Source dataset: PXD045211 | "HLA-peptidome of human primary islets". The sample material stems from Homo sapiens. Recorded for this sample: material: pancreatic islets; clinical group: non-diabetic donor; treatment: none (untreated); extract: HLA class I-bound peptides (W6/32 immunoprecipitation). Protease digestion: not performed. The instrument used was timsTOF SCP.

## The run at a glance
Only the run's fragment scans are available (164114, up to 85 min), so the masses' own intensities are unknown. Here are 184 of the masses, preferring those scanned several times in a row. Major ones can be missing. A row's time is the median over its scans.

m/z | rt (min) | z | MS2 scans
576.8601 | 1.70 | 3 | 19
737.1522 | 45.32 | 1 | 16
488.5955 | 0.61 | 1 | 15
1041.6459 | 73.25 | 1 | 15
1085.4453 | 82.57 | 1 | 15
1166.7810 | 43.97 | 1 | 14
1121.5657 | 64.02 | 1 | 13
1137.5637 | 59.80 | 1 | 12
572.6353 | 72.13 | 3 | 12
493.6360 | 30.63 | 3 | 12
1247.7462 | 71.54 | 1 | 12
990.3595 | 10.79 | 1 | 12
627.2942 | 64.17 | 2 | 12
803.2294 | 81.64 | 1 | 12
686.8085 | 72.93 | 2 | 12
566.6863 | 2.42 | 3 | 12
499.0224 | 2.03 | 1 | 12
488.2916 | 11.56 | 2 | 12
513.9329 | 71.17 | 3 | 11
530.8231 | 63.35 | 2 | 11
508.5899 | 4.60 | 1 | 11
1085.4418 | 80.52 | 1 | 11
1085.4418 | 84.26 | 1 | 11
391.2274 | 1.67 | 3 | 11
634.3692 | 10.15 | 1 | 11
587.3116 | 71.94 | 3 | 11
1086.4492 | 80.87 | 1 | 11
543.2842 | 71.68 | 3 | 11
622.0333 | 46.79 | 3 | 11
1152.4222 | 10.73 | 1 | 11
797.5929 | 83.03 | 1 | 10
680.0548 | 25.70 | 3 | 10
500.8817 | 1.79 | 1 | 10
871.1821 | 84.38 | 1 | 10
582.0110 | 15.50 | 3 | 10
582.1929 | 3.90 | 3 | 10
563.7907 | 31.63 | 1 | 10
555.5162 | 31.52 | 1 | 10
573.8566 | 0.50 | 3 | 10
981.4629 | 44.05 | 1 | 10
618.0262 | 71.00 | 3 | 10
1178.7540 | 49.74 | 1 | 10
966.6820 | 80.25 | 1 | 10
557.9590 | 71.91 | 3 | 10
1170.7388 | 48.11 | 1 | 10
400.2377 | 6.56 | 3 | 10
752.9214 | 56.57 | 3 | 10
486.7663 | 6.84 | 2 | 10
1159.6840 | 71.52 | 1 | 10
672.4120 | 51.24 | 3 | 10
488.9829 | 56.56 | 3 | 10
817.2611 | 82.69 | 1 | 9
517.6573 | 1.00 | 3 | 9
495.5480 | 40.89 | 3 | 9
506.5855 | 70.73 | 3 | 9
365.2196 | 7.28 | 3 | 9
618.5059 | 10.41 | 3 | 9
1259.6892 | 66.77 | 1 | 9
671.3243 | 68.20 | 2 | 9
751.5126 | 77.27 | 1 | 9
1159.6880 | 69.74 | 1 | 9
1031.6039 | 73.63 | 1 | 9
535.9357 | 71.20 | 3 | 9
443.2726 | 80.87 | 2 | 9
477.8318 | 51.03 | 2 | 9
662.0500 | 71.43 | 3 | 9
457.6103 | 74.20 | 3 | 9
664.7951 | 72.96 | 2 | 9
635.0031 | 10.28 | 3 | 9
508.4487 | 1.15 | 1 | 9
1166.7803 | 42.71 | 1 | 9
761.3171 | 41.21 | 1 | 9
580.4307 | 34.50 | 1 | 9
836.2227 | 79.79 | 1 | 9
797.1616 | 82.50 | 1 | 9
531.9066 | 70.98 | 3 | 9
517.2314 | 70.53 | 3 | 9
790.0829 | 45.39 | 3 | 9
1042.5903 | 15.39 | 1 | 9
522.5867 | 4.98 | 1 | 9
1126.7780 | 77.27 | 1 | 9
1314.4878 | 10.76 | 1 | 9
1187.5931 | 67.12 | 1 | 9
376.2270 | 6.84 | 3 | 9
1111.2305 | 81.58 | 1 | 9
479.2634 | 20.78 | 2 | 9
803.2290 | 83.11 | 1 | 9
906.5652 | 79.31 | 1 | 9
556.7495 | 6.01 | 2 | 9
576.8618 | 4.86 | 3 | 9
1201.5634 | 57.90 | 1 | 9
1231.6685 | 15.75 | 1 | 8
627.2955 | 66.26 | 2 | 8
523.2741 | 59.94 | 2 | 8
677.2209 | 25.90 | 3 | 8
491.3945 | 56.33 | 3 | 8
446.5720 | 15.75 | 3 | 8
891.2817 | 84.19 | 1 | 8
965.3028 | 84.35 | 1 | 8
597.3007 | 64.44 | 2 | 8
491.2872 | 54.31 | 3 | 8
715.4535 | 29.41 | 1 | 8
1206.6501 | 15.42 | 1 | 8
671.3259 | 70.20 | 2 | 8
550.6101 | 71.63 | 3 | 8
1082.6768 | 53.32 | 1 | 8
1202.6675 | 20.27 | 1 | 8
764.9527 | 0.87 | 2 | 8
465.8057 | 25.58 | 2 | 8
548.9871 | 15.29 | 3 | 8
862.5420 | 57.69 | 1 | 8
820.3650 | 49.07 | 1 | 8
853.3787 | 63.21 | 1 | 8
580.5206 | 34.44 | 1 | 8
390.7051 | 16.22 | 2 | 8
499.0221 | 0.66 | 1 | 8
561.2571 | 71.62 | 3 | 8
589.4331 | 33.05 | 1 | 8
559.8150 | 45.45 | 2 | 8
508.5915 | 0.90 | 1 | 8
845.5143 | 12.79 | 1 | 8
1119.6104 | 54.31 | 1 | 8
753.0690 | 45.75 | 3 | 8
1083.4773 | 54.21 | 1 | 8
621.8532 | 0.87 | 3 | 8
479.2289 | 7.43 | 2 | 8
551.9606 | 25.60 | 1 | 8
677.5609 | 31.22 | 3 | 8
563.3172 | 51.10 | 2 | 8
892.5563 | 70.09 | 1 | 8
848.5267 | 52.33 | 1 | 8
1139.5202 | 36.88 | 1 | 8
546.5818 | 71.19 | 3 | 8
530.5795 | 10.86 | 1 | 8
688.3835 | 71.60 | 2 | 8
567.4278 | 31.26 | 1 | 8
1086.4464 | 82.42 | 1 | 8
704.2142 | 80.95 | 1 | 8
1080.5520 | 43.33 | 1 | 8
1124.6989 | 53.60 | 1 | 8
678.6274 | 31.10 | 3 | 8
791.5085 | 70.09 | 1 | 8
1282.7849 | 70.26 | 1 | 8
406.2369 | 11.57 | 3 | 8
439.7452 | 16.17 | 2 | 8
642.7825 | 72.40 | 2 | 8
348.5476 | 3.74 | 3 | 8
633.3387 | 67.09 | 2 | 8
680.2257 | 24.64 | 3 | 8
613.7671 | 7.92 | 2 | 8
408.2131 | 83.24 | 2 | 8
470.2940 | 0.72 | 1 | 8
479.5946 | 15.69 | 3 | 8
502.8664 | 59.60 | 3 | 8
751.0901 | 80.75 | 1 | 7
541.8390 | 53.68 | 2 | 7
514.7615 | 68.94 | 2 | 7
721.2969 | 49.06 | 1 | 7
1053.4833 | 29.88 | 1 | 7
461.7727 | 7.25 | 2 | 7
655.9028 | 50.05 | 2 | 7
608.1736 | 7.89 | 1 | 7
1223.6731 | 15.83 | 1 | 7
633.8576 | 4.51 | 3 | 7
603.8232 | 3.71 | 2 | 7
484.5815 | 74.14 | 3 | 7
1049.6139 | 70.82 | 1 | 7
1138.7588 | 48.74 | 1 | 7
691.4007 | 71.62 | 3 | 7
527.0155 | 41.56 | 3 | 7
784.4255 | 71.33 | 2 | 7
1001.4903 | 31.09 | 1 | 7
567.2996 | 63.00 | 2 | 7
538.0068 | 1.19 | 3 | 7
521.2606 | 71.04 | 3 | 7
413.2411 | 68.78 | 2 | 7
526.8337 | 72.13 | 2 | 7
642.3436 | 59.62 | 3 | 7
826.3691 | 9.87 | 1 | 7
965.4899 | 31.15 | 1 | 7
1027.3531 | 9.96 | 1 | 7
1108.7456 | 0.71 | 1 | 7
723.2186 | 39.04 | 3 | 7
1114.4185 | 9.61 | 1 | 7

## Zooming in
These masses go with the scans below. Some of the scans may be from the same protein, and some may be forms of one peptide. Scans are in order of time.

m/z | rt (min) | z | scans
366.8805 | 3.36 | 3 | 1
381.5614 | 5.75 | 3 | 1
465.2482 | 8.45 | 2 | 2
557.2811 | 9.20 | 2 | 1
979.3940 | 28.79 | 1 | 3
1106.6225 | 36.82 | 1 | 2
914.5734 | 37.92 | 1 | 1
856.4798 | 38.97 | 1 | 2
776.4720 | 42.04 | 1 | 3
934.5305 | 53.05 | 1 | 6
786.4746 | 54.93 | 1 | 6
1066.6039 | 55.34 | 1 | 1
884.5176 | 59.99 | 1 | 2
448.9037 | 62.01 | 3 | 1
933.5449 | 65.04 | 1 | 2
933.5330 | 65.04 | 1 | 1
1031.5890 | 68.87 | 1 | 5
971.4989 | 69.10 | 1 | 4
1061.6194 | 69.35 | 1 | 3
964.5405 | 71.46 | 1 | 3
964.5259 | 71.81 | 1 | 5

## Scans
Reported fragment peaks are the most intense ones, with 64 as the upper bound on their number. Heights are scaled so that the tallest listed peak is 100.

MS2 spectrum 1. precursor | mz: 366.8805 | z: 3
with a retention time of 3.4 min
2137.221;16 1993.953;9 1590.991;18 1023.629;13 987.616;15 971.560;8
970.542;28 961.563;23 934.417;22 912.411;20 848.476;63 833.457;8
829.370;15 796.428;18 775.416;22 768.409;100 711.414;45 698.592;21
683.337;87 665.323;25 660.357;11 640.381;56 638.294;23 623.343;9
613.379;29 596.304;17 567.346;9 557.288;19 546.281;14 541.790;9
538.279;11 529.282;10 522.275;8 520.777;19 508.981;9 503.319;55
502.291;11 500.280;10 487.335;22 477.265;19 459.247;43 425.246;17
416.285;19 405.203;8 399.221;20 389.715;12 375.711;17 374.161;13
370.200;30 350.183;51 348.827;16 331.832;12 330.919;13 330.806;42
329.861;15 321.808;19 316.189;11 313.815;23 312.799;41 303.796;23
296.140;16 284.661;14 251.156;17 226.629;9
Putative peptide: HLHAHSLVGK, near certain
Matched peaks: 683.337 (b6), 848.476 (y8), 640.381 (y6), 503.319 (y5), 711.414 (y7), 459.247 (b4), 370.200 (b3-H2O), 665.323 (b6-H2O), 961.563 (y9), 416.285 (y4), 796.428 (b7), 596.304 (b5), 251.156 (b2), 296.140 (int(AHS)), 389.715 (b7-H2O^2), 623.343 (y6-NH3)

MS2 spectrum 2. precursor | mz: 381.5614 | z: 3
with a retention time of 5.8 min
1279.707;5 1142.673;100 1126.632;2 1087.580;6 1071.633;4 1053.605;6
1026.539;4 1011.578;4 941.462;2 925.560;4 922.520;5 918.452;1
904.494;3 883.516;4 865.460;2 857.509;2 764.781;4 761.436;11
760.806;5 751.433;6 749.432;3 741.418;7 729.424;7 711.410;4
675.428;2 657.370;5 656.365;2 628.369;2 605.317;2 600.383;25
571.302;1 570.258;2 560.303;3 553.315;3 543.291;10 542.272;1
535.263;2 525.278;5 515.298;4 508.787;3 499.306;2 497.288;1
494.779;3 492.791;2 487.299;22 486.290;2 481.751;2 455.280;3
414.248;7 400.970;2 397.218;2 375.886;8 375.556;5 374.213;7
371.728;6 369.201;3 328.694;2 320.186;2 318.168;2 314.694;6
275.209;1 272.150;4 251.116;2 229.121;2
Putative peptide: REKELIRQA, near certain
Matched peaks: 1142.673 (parent), 600.383 (y5), 487.299 (y4), 543.291 (b4), 375.886 (parent-NH3^3), 414.248 (b3), 374.213 (y3), 729.424 (y6), 751.433 (b6-H2O), 1053.605 (b8), 525.278 (b4-H2O), 375.556 (parent-H2O^3), 272.150 (b4^2), 515.298 (a4), 925.560 (b7), 711.410 (y6-H2O), 397.218 (b3-NH3), 656.365 (b5), 328.694 (b5^2), 628.369 (a5), 857.509 (y7), 320.186 (b5-NH3^2)

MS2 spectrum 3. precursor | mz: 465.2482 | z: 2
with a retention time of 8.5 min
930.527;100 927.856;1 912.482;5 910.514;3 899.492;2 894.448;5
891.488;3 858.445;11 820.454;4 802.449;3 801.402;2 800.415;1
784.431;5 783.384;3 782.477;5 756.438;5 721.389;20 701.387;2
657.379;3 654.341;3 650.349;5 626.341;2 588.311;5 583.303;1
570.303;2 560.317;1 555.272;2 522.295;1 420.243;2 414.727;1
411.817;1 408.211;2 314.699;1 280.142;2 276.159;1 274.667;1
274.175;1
Putative peptide: AHAGAFVEK, near certain
Matched peaks: 721.389 (y7), 858.445 (y8), 650.349 (y6), 783.384 (b8), 654.341 (b7), 555.272 (b6), 408.211 (b5), 280.142 (b3), 626.341 (a7), 522.295 (y4), 276.159 (y2)

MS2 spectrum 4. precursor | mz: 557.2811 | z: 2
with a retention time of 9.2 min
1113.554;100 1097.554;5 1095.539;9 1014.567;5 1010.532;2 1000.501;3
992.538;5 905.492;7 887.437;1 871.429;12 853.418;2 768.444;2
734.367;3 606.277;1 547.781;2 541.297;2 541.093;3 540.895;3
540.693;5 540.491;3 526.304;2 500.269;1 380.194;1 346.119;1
Putative peptide: IEHKFIHSC, near certain
Matched peaks: 1113.554 (parent), 871.429 (y7), 905.492 (b7), 992.538 (b8), 734.367 (y6), 853.418 (y7-H2O), 768.444 (b6), 606.277 (y5), 380.194 (b3), 346.119 (y3)

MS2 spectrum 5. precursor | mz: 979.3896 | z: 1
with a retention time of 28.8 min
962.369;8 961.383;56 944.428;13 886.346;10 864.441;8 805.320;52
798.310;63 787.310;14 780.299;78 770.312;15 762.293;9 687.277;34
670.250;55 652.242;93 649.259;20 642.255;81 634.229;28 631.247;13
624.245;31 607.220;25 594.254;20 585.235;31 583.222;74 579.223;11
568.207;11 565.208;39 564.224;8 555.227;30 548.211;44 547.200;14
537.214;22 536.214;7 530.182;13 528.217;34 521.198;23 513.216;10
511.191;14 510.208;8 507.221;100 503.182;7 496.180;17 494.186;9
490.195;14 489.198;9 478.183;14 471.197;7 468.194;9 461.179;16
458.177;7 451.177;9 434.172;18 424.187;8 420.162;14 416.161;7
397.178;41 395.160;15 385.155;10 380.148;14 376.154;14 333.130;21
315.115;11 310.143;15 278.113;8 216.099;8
Putative peptide: SSYGGMSQY, near certain
Matched peaks: 652.242 (b7-H2O), 642.255 (y6), 780.299 (b8-H2O), 583.222 (b6), 798.310 (b8), 961.383 (parent-H2O), 670.250 (b7), 805.320 (y7), 397.178 (y3), 565.208 (b6-H2O), 528.217 (y4), 585.235 (y5), 624.245 (y6-H2O), 555.227 (a6), 333.130 (int(GGMS)), 434.172 (b5-H2O), 310.143 (y2), 770.312 (a8), 395.160 (b4), 787.310 (y7-H2O), 511.191 (y4-NH3), 568.207 (y5-NH3), 216.099 (int(SQ)), 510.208 (y4-H2O), 962.369 (parent-NH3), 278.113 (int(YGG))

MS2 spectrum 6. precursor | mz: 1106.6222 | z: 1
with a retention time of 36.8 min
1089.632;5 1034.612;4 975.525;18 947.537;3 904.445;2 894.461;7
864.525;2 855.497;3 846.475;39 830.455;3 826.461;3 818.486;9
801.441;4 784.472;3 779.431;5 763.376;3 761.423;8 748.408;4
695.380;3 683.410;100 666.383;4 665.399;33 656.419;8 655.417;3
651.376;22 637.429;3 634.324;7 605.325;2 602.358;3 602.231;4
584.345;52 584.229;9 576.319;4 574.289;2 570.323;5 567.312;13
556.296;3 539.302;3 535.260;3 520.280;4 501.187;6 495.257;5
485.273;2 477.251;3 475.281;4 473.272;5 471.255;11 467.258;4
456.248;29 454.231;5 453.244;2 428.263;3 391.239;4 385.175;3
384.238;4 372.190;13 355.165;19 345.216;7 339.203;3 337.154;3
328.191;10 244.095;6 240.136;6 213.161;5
Putative peptide: VIDQKVYEI, very likely
Matched peaks: 683.410 (b6), 584.345 (b5), 846.475 (b7), 665.399 (b6-H2O), 456.248 (b4), 651.376 (y5), 975.525 (b8), 372.190 (int(DQK)), 567.312 (b5-NH3), 471.255 (int(DQKV)), 328.191 (b3), 818.486 (a7), 761.423 (y6-H2O), 894.461 (y7), 244.095 (int(DQ)), 213.161 (b2), 779.431 (y6), 391.239 (int(KVY)), 666.383 (b6-NH3), 520.280 (int(KVYE)), 655.417 (a6), 947.537 (a8), 485.273 (int(IDQK))

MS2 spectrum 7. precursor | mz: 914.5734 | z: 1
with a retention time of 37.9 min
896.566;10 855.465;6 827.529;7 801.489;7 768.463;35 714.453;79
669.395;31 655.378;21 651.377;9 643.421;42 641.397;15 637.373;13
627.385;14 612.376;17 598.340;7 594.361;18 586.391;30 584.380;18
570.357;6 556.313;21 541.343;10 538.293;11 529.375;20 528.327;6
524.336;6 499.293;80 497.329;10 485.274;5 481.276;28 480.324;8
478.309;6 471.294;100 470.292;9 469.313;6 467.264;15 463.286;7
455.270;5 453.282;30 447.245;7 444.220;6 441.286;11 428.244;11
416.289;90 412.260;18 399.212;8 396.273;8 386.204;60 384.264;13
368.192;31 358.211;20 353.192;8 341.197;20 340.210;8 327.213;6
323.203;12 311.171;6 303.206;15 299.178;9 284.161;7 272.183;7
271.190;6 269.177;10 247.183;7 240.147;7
Putative peptide: SLAGGIIGVK, near certain
Matched peaks: 471.294 (a6), 416.289 (y4), 499.293 (b6), 714.453 (y8), 386.204 (b5), 643.421 (y7), 768.463 (b9), 669.395 (b8), 368.192 (b5-H2O), 586.391 (y6), 481.276 (b6-H2O), 529.375 (y5), 358.211 (a5), 594.361 (b7-H2O), 584.380 (a7), 612.376 (b7), 303.206 (y3), 641.397 (a8), 896.566 (parent-H2O), 299.178 (int(LAGG)), 651.377 (b8-H2O), 827.529 (y9)

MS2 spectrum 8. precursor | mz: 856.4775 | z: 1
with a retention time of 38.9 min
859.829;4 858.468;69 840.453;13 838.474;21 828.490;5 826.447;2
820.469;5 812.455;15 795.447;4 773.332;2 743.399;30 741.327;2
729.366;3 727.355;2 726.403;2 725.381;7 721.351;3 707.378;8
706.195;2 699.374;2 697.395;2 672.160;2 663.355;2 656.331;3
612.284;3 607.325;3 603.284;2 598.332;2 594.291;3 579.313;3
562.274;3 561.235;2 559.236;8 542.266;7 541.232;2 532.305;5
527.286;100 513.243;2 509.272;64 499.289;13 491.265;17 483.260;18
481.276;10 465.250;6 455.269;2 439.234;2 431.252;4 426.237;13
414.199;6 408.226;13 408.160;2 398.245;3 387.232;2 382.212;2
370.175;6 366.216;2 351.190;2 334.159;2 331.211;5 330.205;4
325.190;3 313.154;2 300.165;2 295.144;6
Putative peptide: LPNTTPTI, near certain
Matched peaks: 527.286 (b5), 509.272 (b5-H2O), 743.399 (y7), 838.474 (parent-H2O), 408.226 (b4-H2O), 499.289 (a5), 426.237 (b4), 707.378 (b7-H2O), 725.381 (b7), 414.199 (int(PNTT)), 295.144 (int(PNT-H2O)), 532.305 (y5), 431.252 (y4), 330.205 (y3), 325.190 (b3), 398.245 (a4), 313.154 (int(PNT)), 697.395 (a7)

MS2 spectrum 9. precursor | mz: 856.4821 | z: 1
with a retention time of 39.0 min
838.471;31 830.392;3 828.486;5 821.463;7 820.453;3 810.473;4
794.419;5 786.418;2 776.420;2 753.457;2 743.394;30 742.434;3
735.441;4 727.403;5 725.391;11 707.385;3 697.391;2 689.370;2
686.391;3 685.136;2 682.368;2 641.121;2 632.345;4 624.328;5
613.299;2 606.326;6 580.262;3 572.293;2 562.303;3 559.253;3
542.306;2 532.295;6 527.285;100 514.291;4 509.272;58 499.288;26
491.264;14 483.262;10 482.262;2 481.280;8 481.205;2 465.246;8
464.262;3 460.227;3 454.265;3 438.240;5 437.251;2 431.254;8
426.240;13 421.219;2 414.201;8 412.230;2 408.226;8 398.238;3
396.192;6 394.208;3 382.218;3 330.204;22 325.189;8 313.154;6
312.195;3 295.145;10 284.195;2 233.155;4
The same precursor as scan 8 and at about the same time. Recurring here: scan 8's b3, b4, b5, b7, y3, y4, y5 and y7.
Putative peptide: LPNTTPTI, near certain
Matched peaks: 527.285 (b5), 509.272 (b5-H2O), 838.471 (parent-H2O), 743.394 (y7), 499.288 (a5), 330.204 (y3), 426.240 (b4), 725.391 (b7), 295.145 (int(PNT-H2O)), 325.189 (b3), 408.226 (b4-H2O), 431.254 (y4), 414.201 (int(PNTT)), 313.154 (int(PNT)), 606.326 (b6-H2O), 532.295 (y5), 624.328 (b6), 514.291 (y5-H2O), 233.155 (y2), 312.195 (y3-H2O), 707.385 (b7-H2O), 398.238 (a4), 697.391 (a7)

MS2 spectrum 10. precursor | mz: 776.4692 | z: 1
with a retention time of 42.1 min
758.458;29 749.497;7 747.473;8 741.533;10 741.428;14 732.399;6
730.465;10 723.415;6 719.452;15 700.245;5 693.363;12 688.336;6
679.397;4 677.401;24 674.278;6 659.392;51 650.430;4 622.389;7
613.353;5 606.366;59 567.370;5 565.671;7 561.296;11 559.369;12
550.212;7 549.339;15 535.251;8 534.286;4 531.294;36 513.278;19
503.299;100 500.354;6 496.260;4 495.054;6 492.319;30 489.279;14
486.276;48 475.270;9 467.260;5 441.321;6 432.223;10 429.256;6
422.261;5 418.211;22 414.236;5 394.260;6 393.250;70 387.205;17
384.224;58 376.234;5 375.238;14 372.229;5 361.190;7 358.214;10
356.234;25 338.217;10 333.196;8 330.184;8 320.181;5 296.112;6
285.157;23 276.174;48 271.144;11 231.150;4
Putative peptide: GLGGVFKV, near certain
Matched peaks: 503.299 (a6), 393.250 (y3), 606.366 (y6), 384.224 (b5), 659.392 (b7), 531.294 (b6), 492.319 (y4), 758.458 (parent-H2O), 356.234 (a5), 285.157 (b4), 513.278 (b6-H2O), 719.452 (y7), 549.339 (y5), 375.238 (y3-H2O), 361.190 (int(GGVF)), 394.260 (y3 13C)

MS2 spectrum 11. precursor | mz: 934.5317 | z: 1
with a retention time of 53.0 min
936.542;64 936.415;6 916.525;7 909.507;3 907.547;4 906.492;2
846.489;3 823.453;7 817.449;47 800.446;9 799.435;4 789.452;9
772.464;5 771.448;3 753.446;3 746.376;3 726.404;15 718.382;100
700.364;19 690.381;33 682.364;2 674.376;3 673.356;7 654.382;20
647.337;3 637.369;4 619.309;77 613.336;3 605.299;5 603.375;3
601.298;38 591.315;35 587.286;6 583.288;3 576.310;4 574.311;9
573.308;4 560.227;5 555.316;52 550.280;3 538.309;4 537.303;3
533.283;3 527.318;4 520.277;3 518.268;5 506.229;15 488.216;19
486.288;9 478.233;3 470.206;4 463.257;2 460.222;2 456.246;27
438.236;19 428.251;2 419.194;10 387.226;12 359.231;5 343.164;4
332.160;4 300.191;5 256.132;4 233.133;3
Putative peptide: YPASSLVVV, near certain
Matched peaks: 718.382 (b7), 619.309 (b6), 555.316 (int(PASSLV)), 817.449 (b8), 601.298 (b6-H2O), 591.315 (a6), 690.381 (a7), 456.246 (int(PASSL)), 700.364 (b7-H2O), 488.216 (b5-H2O), 506.229 (b5), 387.226 (int(SSLV)), 419.194 (b4), 789.452 (a8), 916.525 (parent-H2O), 300.191 (int(SLV)), 256.132 (int(PAS)), 799.435 (b8-H2O), 332.160 (b3), 343.164 (int(PASS)), 478.233 (a5), 753.446 (y8-H2O), 603.375 (y6), 233.133 (a2)

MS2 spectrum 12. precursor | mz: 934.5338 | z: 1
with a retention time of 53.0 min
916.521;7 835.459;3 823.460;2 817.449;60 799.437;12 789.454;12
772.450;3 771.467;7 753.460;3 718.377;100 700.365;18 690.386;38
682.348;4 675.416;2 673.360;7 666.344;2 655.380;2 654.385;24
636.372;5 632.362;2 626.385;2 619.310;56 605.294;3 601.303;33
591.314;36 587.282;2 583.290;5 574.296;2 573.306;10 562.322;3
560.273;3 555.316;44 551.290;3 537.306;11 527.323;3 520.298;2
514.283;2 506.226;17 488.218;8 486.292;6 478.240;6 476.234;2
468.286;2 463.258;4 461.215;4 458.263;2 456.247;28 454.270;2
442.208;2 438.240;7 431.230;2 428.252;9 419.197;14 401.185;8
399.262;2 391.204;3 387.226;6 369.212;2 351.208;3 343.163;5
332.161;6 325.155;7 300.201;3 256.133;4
The same precursor as scan 11 and at about the same time. The peaks in common include that scan's b3, b4, b5, b6, b7 and b8.
Putative peptide: YPASSLVVV, near certain
Matched peaks: 718.377 (b7), 817.449 (b8), 619.310 (b6), 555.316 (int(PASSLV)), 690.386 (a7), 591.314 (a6), 601.303 (b6-H2O), 456.247 (int(PASSL)), 700.365 (b7-H2O), 506.226 (b5), 419.197 (b4), 799.437 (b8-H2O), 789.454 (a8), 488.218 (b5-H2O), 401.185 (b4-H2O), 771.467 (y8), 916.521 (parent-H2O), 387.226 (int(SSLV)), 332.161 (b3), 343.163 (int(PASS)), 256.133 (int(PAS)), 753.460 (y8-H2O), 391.204 (a4), 399.262 (int(SLVV))

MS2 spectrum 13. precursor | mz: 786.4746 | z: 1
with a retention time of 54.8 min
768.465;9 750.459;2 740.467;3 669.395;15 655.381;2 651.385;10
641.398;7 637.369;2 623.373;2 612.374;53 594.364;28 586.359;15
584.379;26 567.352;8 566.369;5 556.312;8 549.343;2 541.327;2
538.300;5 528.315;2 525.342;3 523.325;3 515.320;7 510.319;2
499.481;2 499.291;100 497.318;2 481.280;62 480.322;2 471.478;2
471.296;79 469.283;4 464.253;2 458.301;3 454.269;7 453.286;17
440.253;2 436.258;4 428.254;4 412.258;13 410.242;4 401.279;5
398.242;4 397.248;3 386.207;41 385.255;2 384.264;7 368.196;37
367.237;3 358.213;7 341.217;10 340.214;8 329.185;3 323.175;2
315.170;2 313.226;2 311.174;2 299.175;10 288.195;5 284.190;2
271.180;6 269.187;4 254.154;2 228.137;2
Compared with scan 7, the neutral mass is about 128.10 Da lighter. Shared peaks include scan 7's b5, b6, b7 and b8. Moved by the same mass: that scan's y4 to 288.195 (y3 here), y5 to 401.279 (y4 here), y6 to 458.301 (y5 here), y7 to 515.320 (y6 here), y8 to 586.359 (y7 here).
Putative peptide: SLAGGIIGV, near certain
Matched peaks: 499.291 (b6), 471.296 (a6), 481.280 (b6-H2O), 612.374 (b7), 386.207 (b5), 368.196 (b5-H2O), 594.364 (b7-H2O), 584.379 (a7), 586.359 (y7), 669.395 (b8), 299.175 (int(LAGG)), 651.385 (b8-H2O), 341.217 (int(GGII)), 768.465 (parent-H2O), 641.398 (a8), 358.213 (a5), 515.320 (y6), 288.195 (y3), 401.279 (y4), 458.301 (y5), 329.185 (b4), 311.174 (b4-H2O), 228.137 (int(GGI))

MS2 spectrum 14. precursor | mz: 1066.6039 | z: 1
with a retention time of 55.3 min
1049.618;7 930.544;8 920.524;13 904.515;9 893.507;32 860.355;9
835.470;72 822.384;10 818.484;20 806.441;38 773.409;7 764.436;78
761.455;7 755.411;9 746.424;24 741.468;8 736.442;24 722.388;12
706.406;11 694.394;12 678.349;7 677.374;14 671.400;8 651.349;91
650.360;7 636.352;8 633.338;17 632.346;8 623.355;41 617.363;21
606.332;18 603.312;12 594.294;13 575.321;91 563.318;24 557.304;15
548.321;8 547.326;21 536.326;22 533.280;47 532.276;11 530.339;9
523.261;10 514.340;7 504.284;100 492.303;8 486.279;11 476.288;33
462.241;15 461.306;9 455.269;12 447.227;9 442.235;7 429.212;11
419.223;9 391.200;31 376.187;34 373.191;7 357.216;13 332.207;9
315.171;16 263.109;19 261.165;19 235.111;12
Putative peptide: FLKDFLAGGV, near certain
Matched peaks: 504.284 (b4), 651.349 (b5), 764.436 (b6), 835.470 (b7), 623.355 (a5), 806.441 (y8), 376.187 (int(DFL)), 476.288 (a4), 391.200 (int(KDF)), 746.424 (b6-H2O), 563.318 (y6), 736.442 (a6), 261.165 (b2), 633.338 (b5-H2O), 357.216 (int(LKD)), 447.227 (int(DFLA)), 678.349 (y7)

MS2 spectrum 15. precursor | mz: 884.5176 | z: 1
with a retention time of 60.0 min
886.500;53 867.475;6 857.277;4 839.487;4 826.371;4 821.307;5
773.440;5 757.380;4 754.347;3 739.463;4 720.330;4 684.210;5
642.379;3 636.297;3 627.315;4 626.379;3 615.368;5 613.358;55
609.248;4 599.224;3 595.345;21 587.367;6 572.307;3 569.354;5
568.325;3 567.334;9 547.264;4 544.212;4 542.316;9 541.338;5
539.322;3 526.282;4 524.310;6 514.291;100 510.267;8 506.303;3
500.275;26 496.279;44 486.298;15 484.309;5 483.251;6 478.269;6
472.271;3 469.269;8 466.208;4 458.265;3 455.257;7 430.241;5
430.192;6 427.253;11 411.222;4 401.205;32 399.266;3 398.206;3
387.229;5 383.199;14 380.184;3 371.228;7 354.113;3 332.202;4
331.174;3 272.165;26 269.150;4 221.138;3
Putative peptide: SLAELVPGV, very likely
Matched peaks: 514.291 (b5), 613.358 (b6), 496.279 (b5-H2O), 401.205 (b4), 272.165 (b3), 595.345 (b6-H2O), 486.298 (a5), 383.199 (b4-H2O), 427.253 (int(LAEL)), 371.228 (y4), 867.475 (parent-NH3), 484.309 (y5)

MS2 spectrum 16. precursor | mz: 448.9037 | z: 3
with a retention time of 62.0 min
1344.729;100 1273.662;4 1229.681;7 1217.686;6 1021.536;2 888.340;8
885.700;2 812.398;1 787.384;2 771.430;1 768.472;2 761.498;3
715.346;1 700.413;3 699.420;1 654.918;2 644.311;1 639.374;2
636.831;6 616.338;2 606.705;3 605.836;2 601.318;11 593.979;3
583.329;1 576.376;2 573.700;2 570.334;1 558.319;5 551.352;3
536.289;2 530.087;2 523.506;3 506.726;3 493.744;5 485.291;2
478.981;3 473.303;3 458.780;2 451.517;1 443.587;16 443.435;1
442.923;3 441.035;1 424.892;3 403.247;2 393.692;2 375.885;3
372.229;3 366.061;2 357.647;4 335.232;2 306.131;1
Putative peptide: no peptide assigned

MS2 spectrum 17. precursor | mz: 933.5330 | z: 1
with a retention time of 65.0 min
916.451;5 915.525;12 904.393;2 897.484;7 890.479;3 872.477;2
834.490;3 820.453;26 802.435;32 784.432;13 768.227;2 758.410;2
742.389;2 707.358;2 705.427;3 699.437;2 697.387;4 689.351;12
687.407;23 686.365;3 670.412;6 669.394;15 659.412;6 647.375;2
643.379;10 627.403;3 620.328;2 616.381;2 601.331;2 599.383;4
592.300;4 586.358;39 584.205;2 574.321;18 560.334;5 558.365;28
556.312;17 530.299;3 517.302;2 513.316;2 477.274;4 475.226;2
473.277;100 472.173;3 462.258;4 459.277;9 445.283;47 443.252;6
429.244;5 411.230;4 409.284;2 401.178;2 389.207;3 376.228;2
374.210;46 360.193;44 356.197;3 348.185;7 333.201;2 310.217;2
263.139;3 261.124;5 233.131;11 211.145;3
Putative peptide: LPYVLTDI, near certain
Matched peaks: 473.277 (b4), 445.283 (a4), 374.210 (b3), 360.193 (int(PYV)), 586.358 (b5), 802.435 (b7), 558.365 (a5), 820.453 (y7), 687.407 (b6), 574.321 (int(PYVLT)), 669.394 (b6-H2O), 784.432 (b7-H2O), 915.525 (parent-H2O), 689.351 (int(PYVLTD)), 233.131 (int(PY-CO)), 348.185 (y3), 659.412 (a6), 443.252 (y4-H2O), 560.334 (y5), 261.124 (int(PY)), 477.274 (int(YVLT)), 211.145 (b2), 263.139 (int(YV)), 376.228 (int(YVL))

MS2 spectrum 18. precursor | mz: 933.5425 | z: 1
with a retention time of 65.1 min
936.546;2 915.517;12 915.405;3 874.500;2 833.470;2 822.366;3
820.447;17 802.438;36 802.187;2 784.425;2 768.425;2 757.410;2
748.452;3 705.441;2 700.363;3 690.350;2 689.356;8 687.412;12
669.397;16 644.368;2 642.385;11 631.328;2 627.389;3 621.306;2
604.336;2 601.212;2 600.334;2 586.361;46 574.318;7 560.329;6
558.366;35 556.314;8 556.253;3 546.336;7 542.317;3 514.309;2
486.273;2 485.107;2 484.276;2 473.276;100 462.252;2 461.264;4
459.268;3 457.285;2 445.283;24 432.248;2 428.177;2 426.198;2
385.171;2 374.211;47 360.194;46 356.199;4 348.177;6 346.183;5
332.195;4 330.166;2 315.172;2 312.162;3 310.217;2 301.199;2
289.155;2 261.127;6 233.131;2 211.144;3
The same precursor as scan 17 and at about the same time. The peaks in common include scan 17's b3, b4, b5, b6, b7, y3, y5 and y7.
Putative peptide: LPYVLTDI, near certain
Matched peaks: 473.276 (b4), 374.211 (b3), 360.194 (int(PYV)), 586.361 (b5), 802.438 (b7), 558.366 (a5), 445.283 (a4), 820.447 (y7), 669.397 (b6-H2O), 687.412 (b6), 915.517 (parent-H2O), 689.356 (int(PYVLTD)), 574.318 (int(PYVLT)), 261.127 (int(PY)), 560.329 (y5), 348.177 (y3), 461.264 (y4), 211.144 (b2), 542.317 (y5-H2O), 233.131 (int(PY-CO)), 690.350 (int(PYVLTD) 13C), 784.425 (b7-H2O), 330.166 (y3-H2O)

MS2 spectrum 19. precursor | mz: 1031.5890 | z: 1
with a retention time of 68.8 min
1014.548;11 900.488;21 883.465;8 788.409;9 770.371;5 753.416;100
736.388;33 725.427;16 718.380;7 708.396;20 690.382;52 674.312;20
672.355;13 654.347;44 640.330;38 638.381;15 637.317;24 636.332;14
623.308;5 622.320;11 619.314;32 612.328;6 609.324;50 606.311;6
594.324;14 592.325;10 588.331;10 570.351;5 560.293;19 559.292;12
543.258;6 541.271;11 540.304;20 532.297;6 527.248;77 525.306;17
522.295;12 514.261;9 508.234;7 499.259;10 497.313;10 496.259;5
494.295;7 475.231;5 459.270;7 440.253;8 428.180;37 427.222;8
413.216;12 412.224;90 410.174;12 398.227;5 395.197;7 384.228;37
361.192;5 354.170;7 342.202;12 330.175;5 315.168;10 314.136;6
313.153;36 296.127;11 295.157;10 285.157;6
Putative peptide: LLDPTNVFI, near certain
Matched peaks: 753.416 (b7), 412.224 (int(PTNV)), 690.382 (y6), 654.347 (b6), 428.180 (int(DPTN)), 313.153 (int(PTN)), 736.388 (b7-NH3), 637.317 (b6-NH3), 900.488 (b8), 540.304 (b5), 725.427 (a7), 636.332 (b6-H2O), 522.295 (b5-H2O), 559.292 (int(PTNVF)), 342.202 (b3), 296.127 (int(DPT-H2O)), 1014.548 (parent-NH3), 315.168 (int(TNV)), 883.465 (b8-NH3), 427.222 (int(LDPT)), 314.136 (int(DPT)), 361.192 (int(NVF))

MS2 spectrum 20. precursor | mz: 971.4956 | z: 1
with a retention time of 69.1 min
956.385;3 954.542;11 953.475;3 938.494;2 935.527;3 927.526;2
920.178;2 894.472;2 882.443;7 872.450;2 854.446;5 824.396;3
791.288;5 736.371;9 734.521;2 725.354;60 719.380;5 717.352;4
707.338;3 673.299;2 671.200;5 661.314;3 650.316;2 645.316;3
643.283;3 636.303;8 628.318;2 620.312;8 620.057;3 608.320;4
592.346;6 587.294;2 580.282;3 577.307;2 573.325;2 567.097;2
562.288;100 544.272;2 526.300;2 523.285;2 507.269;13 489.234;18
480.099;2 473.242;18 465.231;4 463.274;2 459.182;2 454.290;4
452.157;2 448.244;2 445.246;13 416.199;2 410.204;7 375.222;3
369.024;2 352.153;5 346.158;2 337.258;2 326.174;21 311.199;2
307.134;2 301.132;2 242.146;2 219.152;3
Putative peptide: FVYPLDFA, near certain
Matched peaks: 562.288 (y5), 725.354 (y6), 326.174 (int(PLD)), 489.234 (b4-H2O), 473.242 (int(PLDF)), 507.269 (b4), 410.204 (b3), 882.443 (b7), 352.153 (y3), 854.446 (a7), 465.231 (y4), 717.352 (b6-H2O), 953.475 (parent-H2O), 219.152 (a2), 824.396 (y7), 707.338 (y6-H2O), 544.272 (y5-H2O)

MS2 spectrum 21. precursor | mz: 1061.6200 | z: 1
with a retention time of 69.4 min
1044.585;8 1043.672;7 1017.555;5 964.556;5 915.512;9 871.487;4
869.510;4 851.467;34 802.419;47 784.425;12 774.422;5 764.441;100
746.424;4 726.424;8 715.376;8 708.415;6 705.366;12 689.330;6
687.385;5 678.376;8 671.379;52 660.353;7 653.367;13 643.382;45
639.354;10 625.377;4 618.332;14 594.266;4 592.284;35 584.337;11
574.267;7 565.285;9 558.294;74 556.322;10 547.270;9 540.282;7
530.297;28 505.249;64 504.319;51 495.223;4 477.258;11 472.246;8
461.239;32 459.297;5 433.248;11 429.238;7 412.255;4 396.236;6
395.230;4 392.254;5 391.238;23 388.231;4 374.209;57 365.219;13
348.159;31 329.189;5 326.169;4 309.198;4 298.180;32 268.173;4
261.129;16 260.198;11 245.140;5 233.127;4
Putative peptide: PLSPYLMLK, near certain
Matched peaks: 764.441 (y6), 558.294 (b5), 505.249 (int(PYLM)), 374.209 (int(PYL)), 671.379 (b6), 504.319 (y4), 802.419 (b7), 643.382 (a6), 851.467 (y7), 298.180 (b3), 461.239 (int(LSPY)), 348.159 (int(SPY)), 530.297 (a5), 391.238 (y3), 261.129 (int(PY)), 618.332 (int(PYLML)), 653.367 (b6-H2O), 260.198 (y2), 915.512 (b8), 1044.585 (parent-NH3), 540.282 (b5-H2O), 964.556 (y8), 774.422 (a7), 233.127 (int(PY-CO)), 395.230 (b4)

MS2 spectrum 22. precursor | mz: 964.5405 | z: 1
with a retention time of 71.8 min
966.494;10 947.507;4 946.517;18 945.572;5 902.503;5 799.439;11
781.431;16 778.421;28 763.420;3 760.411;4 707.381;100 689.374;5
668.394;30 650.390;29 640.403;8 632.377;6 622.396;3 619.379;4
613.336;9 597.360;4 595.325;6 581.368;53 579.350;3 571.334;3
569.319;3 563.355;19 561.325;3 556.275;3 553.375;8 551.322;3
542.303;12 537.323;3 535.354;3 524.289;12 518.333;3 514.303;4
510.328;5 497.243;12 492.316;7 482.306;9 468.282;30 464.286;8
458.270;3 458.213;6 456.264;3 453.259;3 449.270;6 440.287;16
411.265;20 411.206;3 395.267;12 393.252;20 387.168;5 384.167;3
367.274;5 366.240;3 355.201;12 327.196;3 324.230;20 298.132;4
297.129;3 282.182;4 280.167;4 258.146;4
Putative peptide: SVAPILSMF, very likely
Matched peaks: 707.381 (y6), 581.368 (b6), 468.282 (b5), 668.394 (b7), 650.390 (b7-H2O), 778.421 (y7), 324.230 (int(PIL)), 411.265 (int(PILS)), 563.355 (b6-H2O), 946.517 (parent-H2O), 440.287 (a5), 781.431 (b8-H2O), 497.243 (y4), 355.201 (b4), 395.267 (int(APIL)), 542.303 (int(PILSM)), 799.439 (b8), 640.403 (a7), 553.375 (a6), 689.374 (y6-H2O), 947.507 (parent-NH3), 760.411 (y7-H2O), 282.182 (int(API)), 258.146 (b3), 384.167 (y3), 297.129 (y2)

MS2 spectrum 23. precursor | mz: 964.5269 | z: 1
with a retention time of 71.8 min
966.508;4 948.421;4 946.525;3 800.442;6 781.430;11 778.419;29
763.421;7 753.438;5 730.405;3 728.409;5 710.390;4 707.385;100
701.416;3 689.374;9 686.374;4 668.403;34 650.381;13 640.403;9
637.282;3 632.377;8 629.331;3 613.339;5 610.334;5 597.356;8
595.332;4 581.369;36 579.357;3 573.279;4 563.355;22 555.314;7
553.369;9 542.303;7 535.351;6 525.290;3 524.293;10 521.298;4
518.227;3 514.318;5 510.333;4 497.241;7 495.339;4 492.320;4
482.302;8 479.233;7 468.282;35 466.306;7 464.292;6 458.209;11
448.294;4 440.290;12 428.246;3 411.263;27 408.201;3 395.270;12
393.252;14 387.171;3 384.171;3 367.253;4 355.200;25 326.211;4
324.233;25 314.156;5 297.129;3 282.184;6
The same precursor as scan 22 and at about the same time. The peaks in common include that scan's b4, b5, b6, b7, y2, y4, y6 and y7.
Putative peptide: SVAPILSMF, near certain
Matched peaks: 707.385 (y6), 581.369 (b6), 468.282 (b5), 668.403 (b7), 778.419 (y7), 411.263 (int(PILS)), 324.233 (int(PIL)), 355.200 (b4), 563.355 (b6-H2O), 650.381 (b7-H2O), 395.270 (int(APIL)), 440.290 (a5), 781.430 (b8-H2O), 640.403 (a7), 689.374 (y6-H2O), 553.369 (a6), 497.241 (y4), 479.233 (y4-H2O), 542.303 (int(PILSM)), 282.184 (int(API)), 610.334 (y5), 946.525 (parent-H2O), 297.129 (y2)

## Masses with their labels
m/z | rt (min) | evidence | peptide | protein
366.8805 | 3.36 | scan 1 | HLHAHSLVGK | NFKB1
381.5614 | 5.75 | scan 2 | REKELIRQA | NFKB1
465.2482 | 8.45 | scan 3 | AHAGAFVEK | SLC12A7
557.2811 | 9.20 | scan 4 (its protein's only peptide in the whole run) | IEHKFIHSC | GNPNAT1 (rests on one peptide)
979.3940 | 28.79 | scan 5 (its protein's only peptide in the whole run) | SSYGGMSQY | FOXO1 (rests on one peptide)
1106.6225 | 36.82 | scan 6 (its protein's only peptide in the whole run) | VIDQKVYEI | EIF3L (rests on one peptide)
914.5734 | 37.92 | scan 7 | SLAGGIIGVK | HNRNPK
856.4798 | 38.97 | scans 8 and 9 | LPNTTPTI | PSME4
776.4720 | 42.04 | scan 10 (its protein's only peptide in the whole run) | GLGGVFKV | YTHDC2 (rests on one peptide)
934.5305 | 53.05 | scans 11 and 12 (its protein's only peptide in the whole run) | YPASSLVVV | TMEM59 (rests on one peptide)
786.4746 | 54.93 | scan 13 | SLAGGIIGV | HNRNPK
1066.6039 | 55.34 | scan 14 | FLKDFLAGGV | SLC25A4
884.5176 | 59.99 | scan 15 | SLAELVPGV | IFT140
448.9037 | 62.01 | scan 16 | unknown | -
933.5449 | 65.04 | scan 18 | LPYVLTDI | SLC12A7
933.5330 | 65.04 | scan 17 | LPYVLTDI | SLC12A7
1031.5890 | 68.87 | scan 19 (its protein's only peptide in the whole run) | LLDPTNVFI | SFXN4 (rests on one peptide)
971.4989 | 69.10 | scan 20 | FVYPLDFA | SLC25A4 (or a close relative)
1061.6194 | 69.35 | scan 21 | PLSPYLMLK | VTCN1
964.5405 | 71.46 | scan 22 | SVAPILSMF | SLC12A7
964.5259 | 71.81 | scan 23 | SVAPILSMF | SLC12A7

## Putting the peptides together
- Scans 1 and 2: 2 peptides of Nuclear factor NF-kappa-B p105 subunit (NFKB1, P19838). These scans cover residues 107-116 and 191-199 of its 968 residues.
- Scans 3, 17, 18, 22 and 23: 3 peptides of Solute carrier family 12 member 7 (SLC12A7, Q9Y666). These scans cover residues 384-392, 409-416 and 576-584 of its 1083 residues.
- Scans 7 and 13: 2 peptides of Heterogeneous nuclear ribonucleoprotein K (HNRNPK, P61978). These scans cover residues 154-163 of its 463 residues.
- Scans 14 and 20: 2 peptides of ADP/ATP translocase 1 (SLC25A4, P12235). These scans cover residues 8-17 and 130-137 of its 298 residues. 1 of the peptides could also come from a close relative.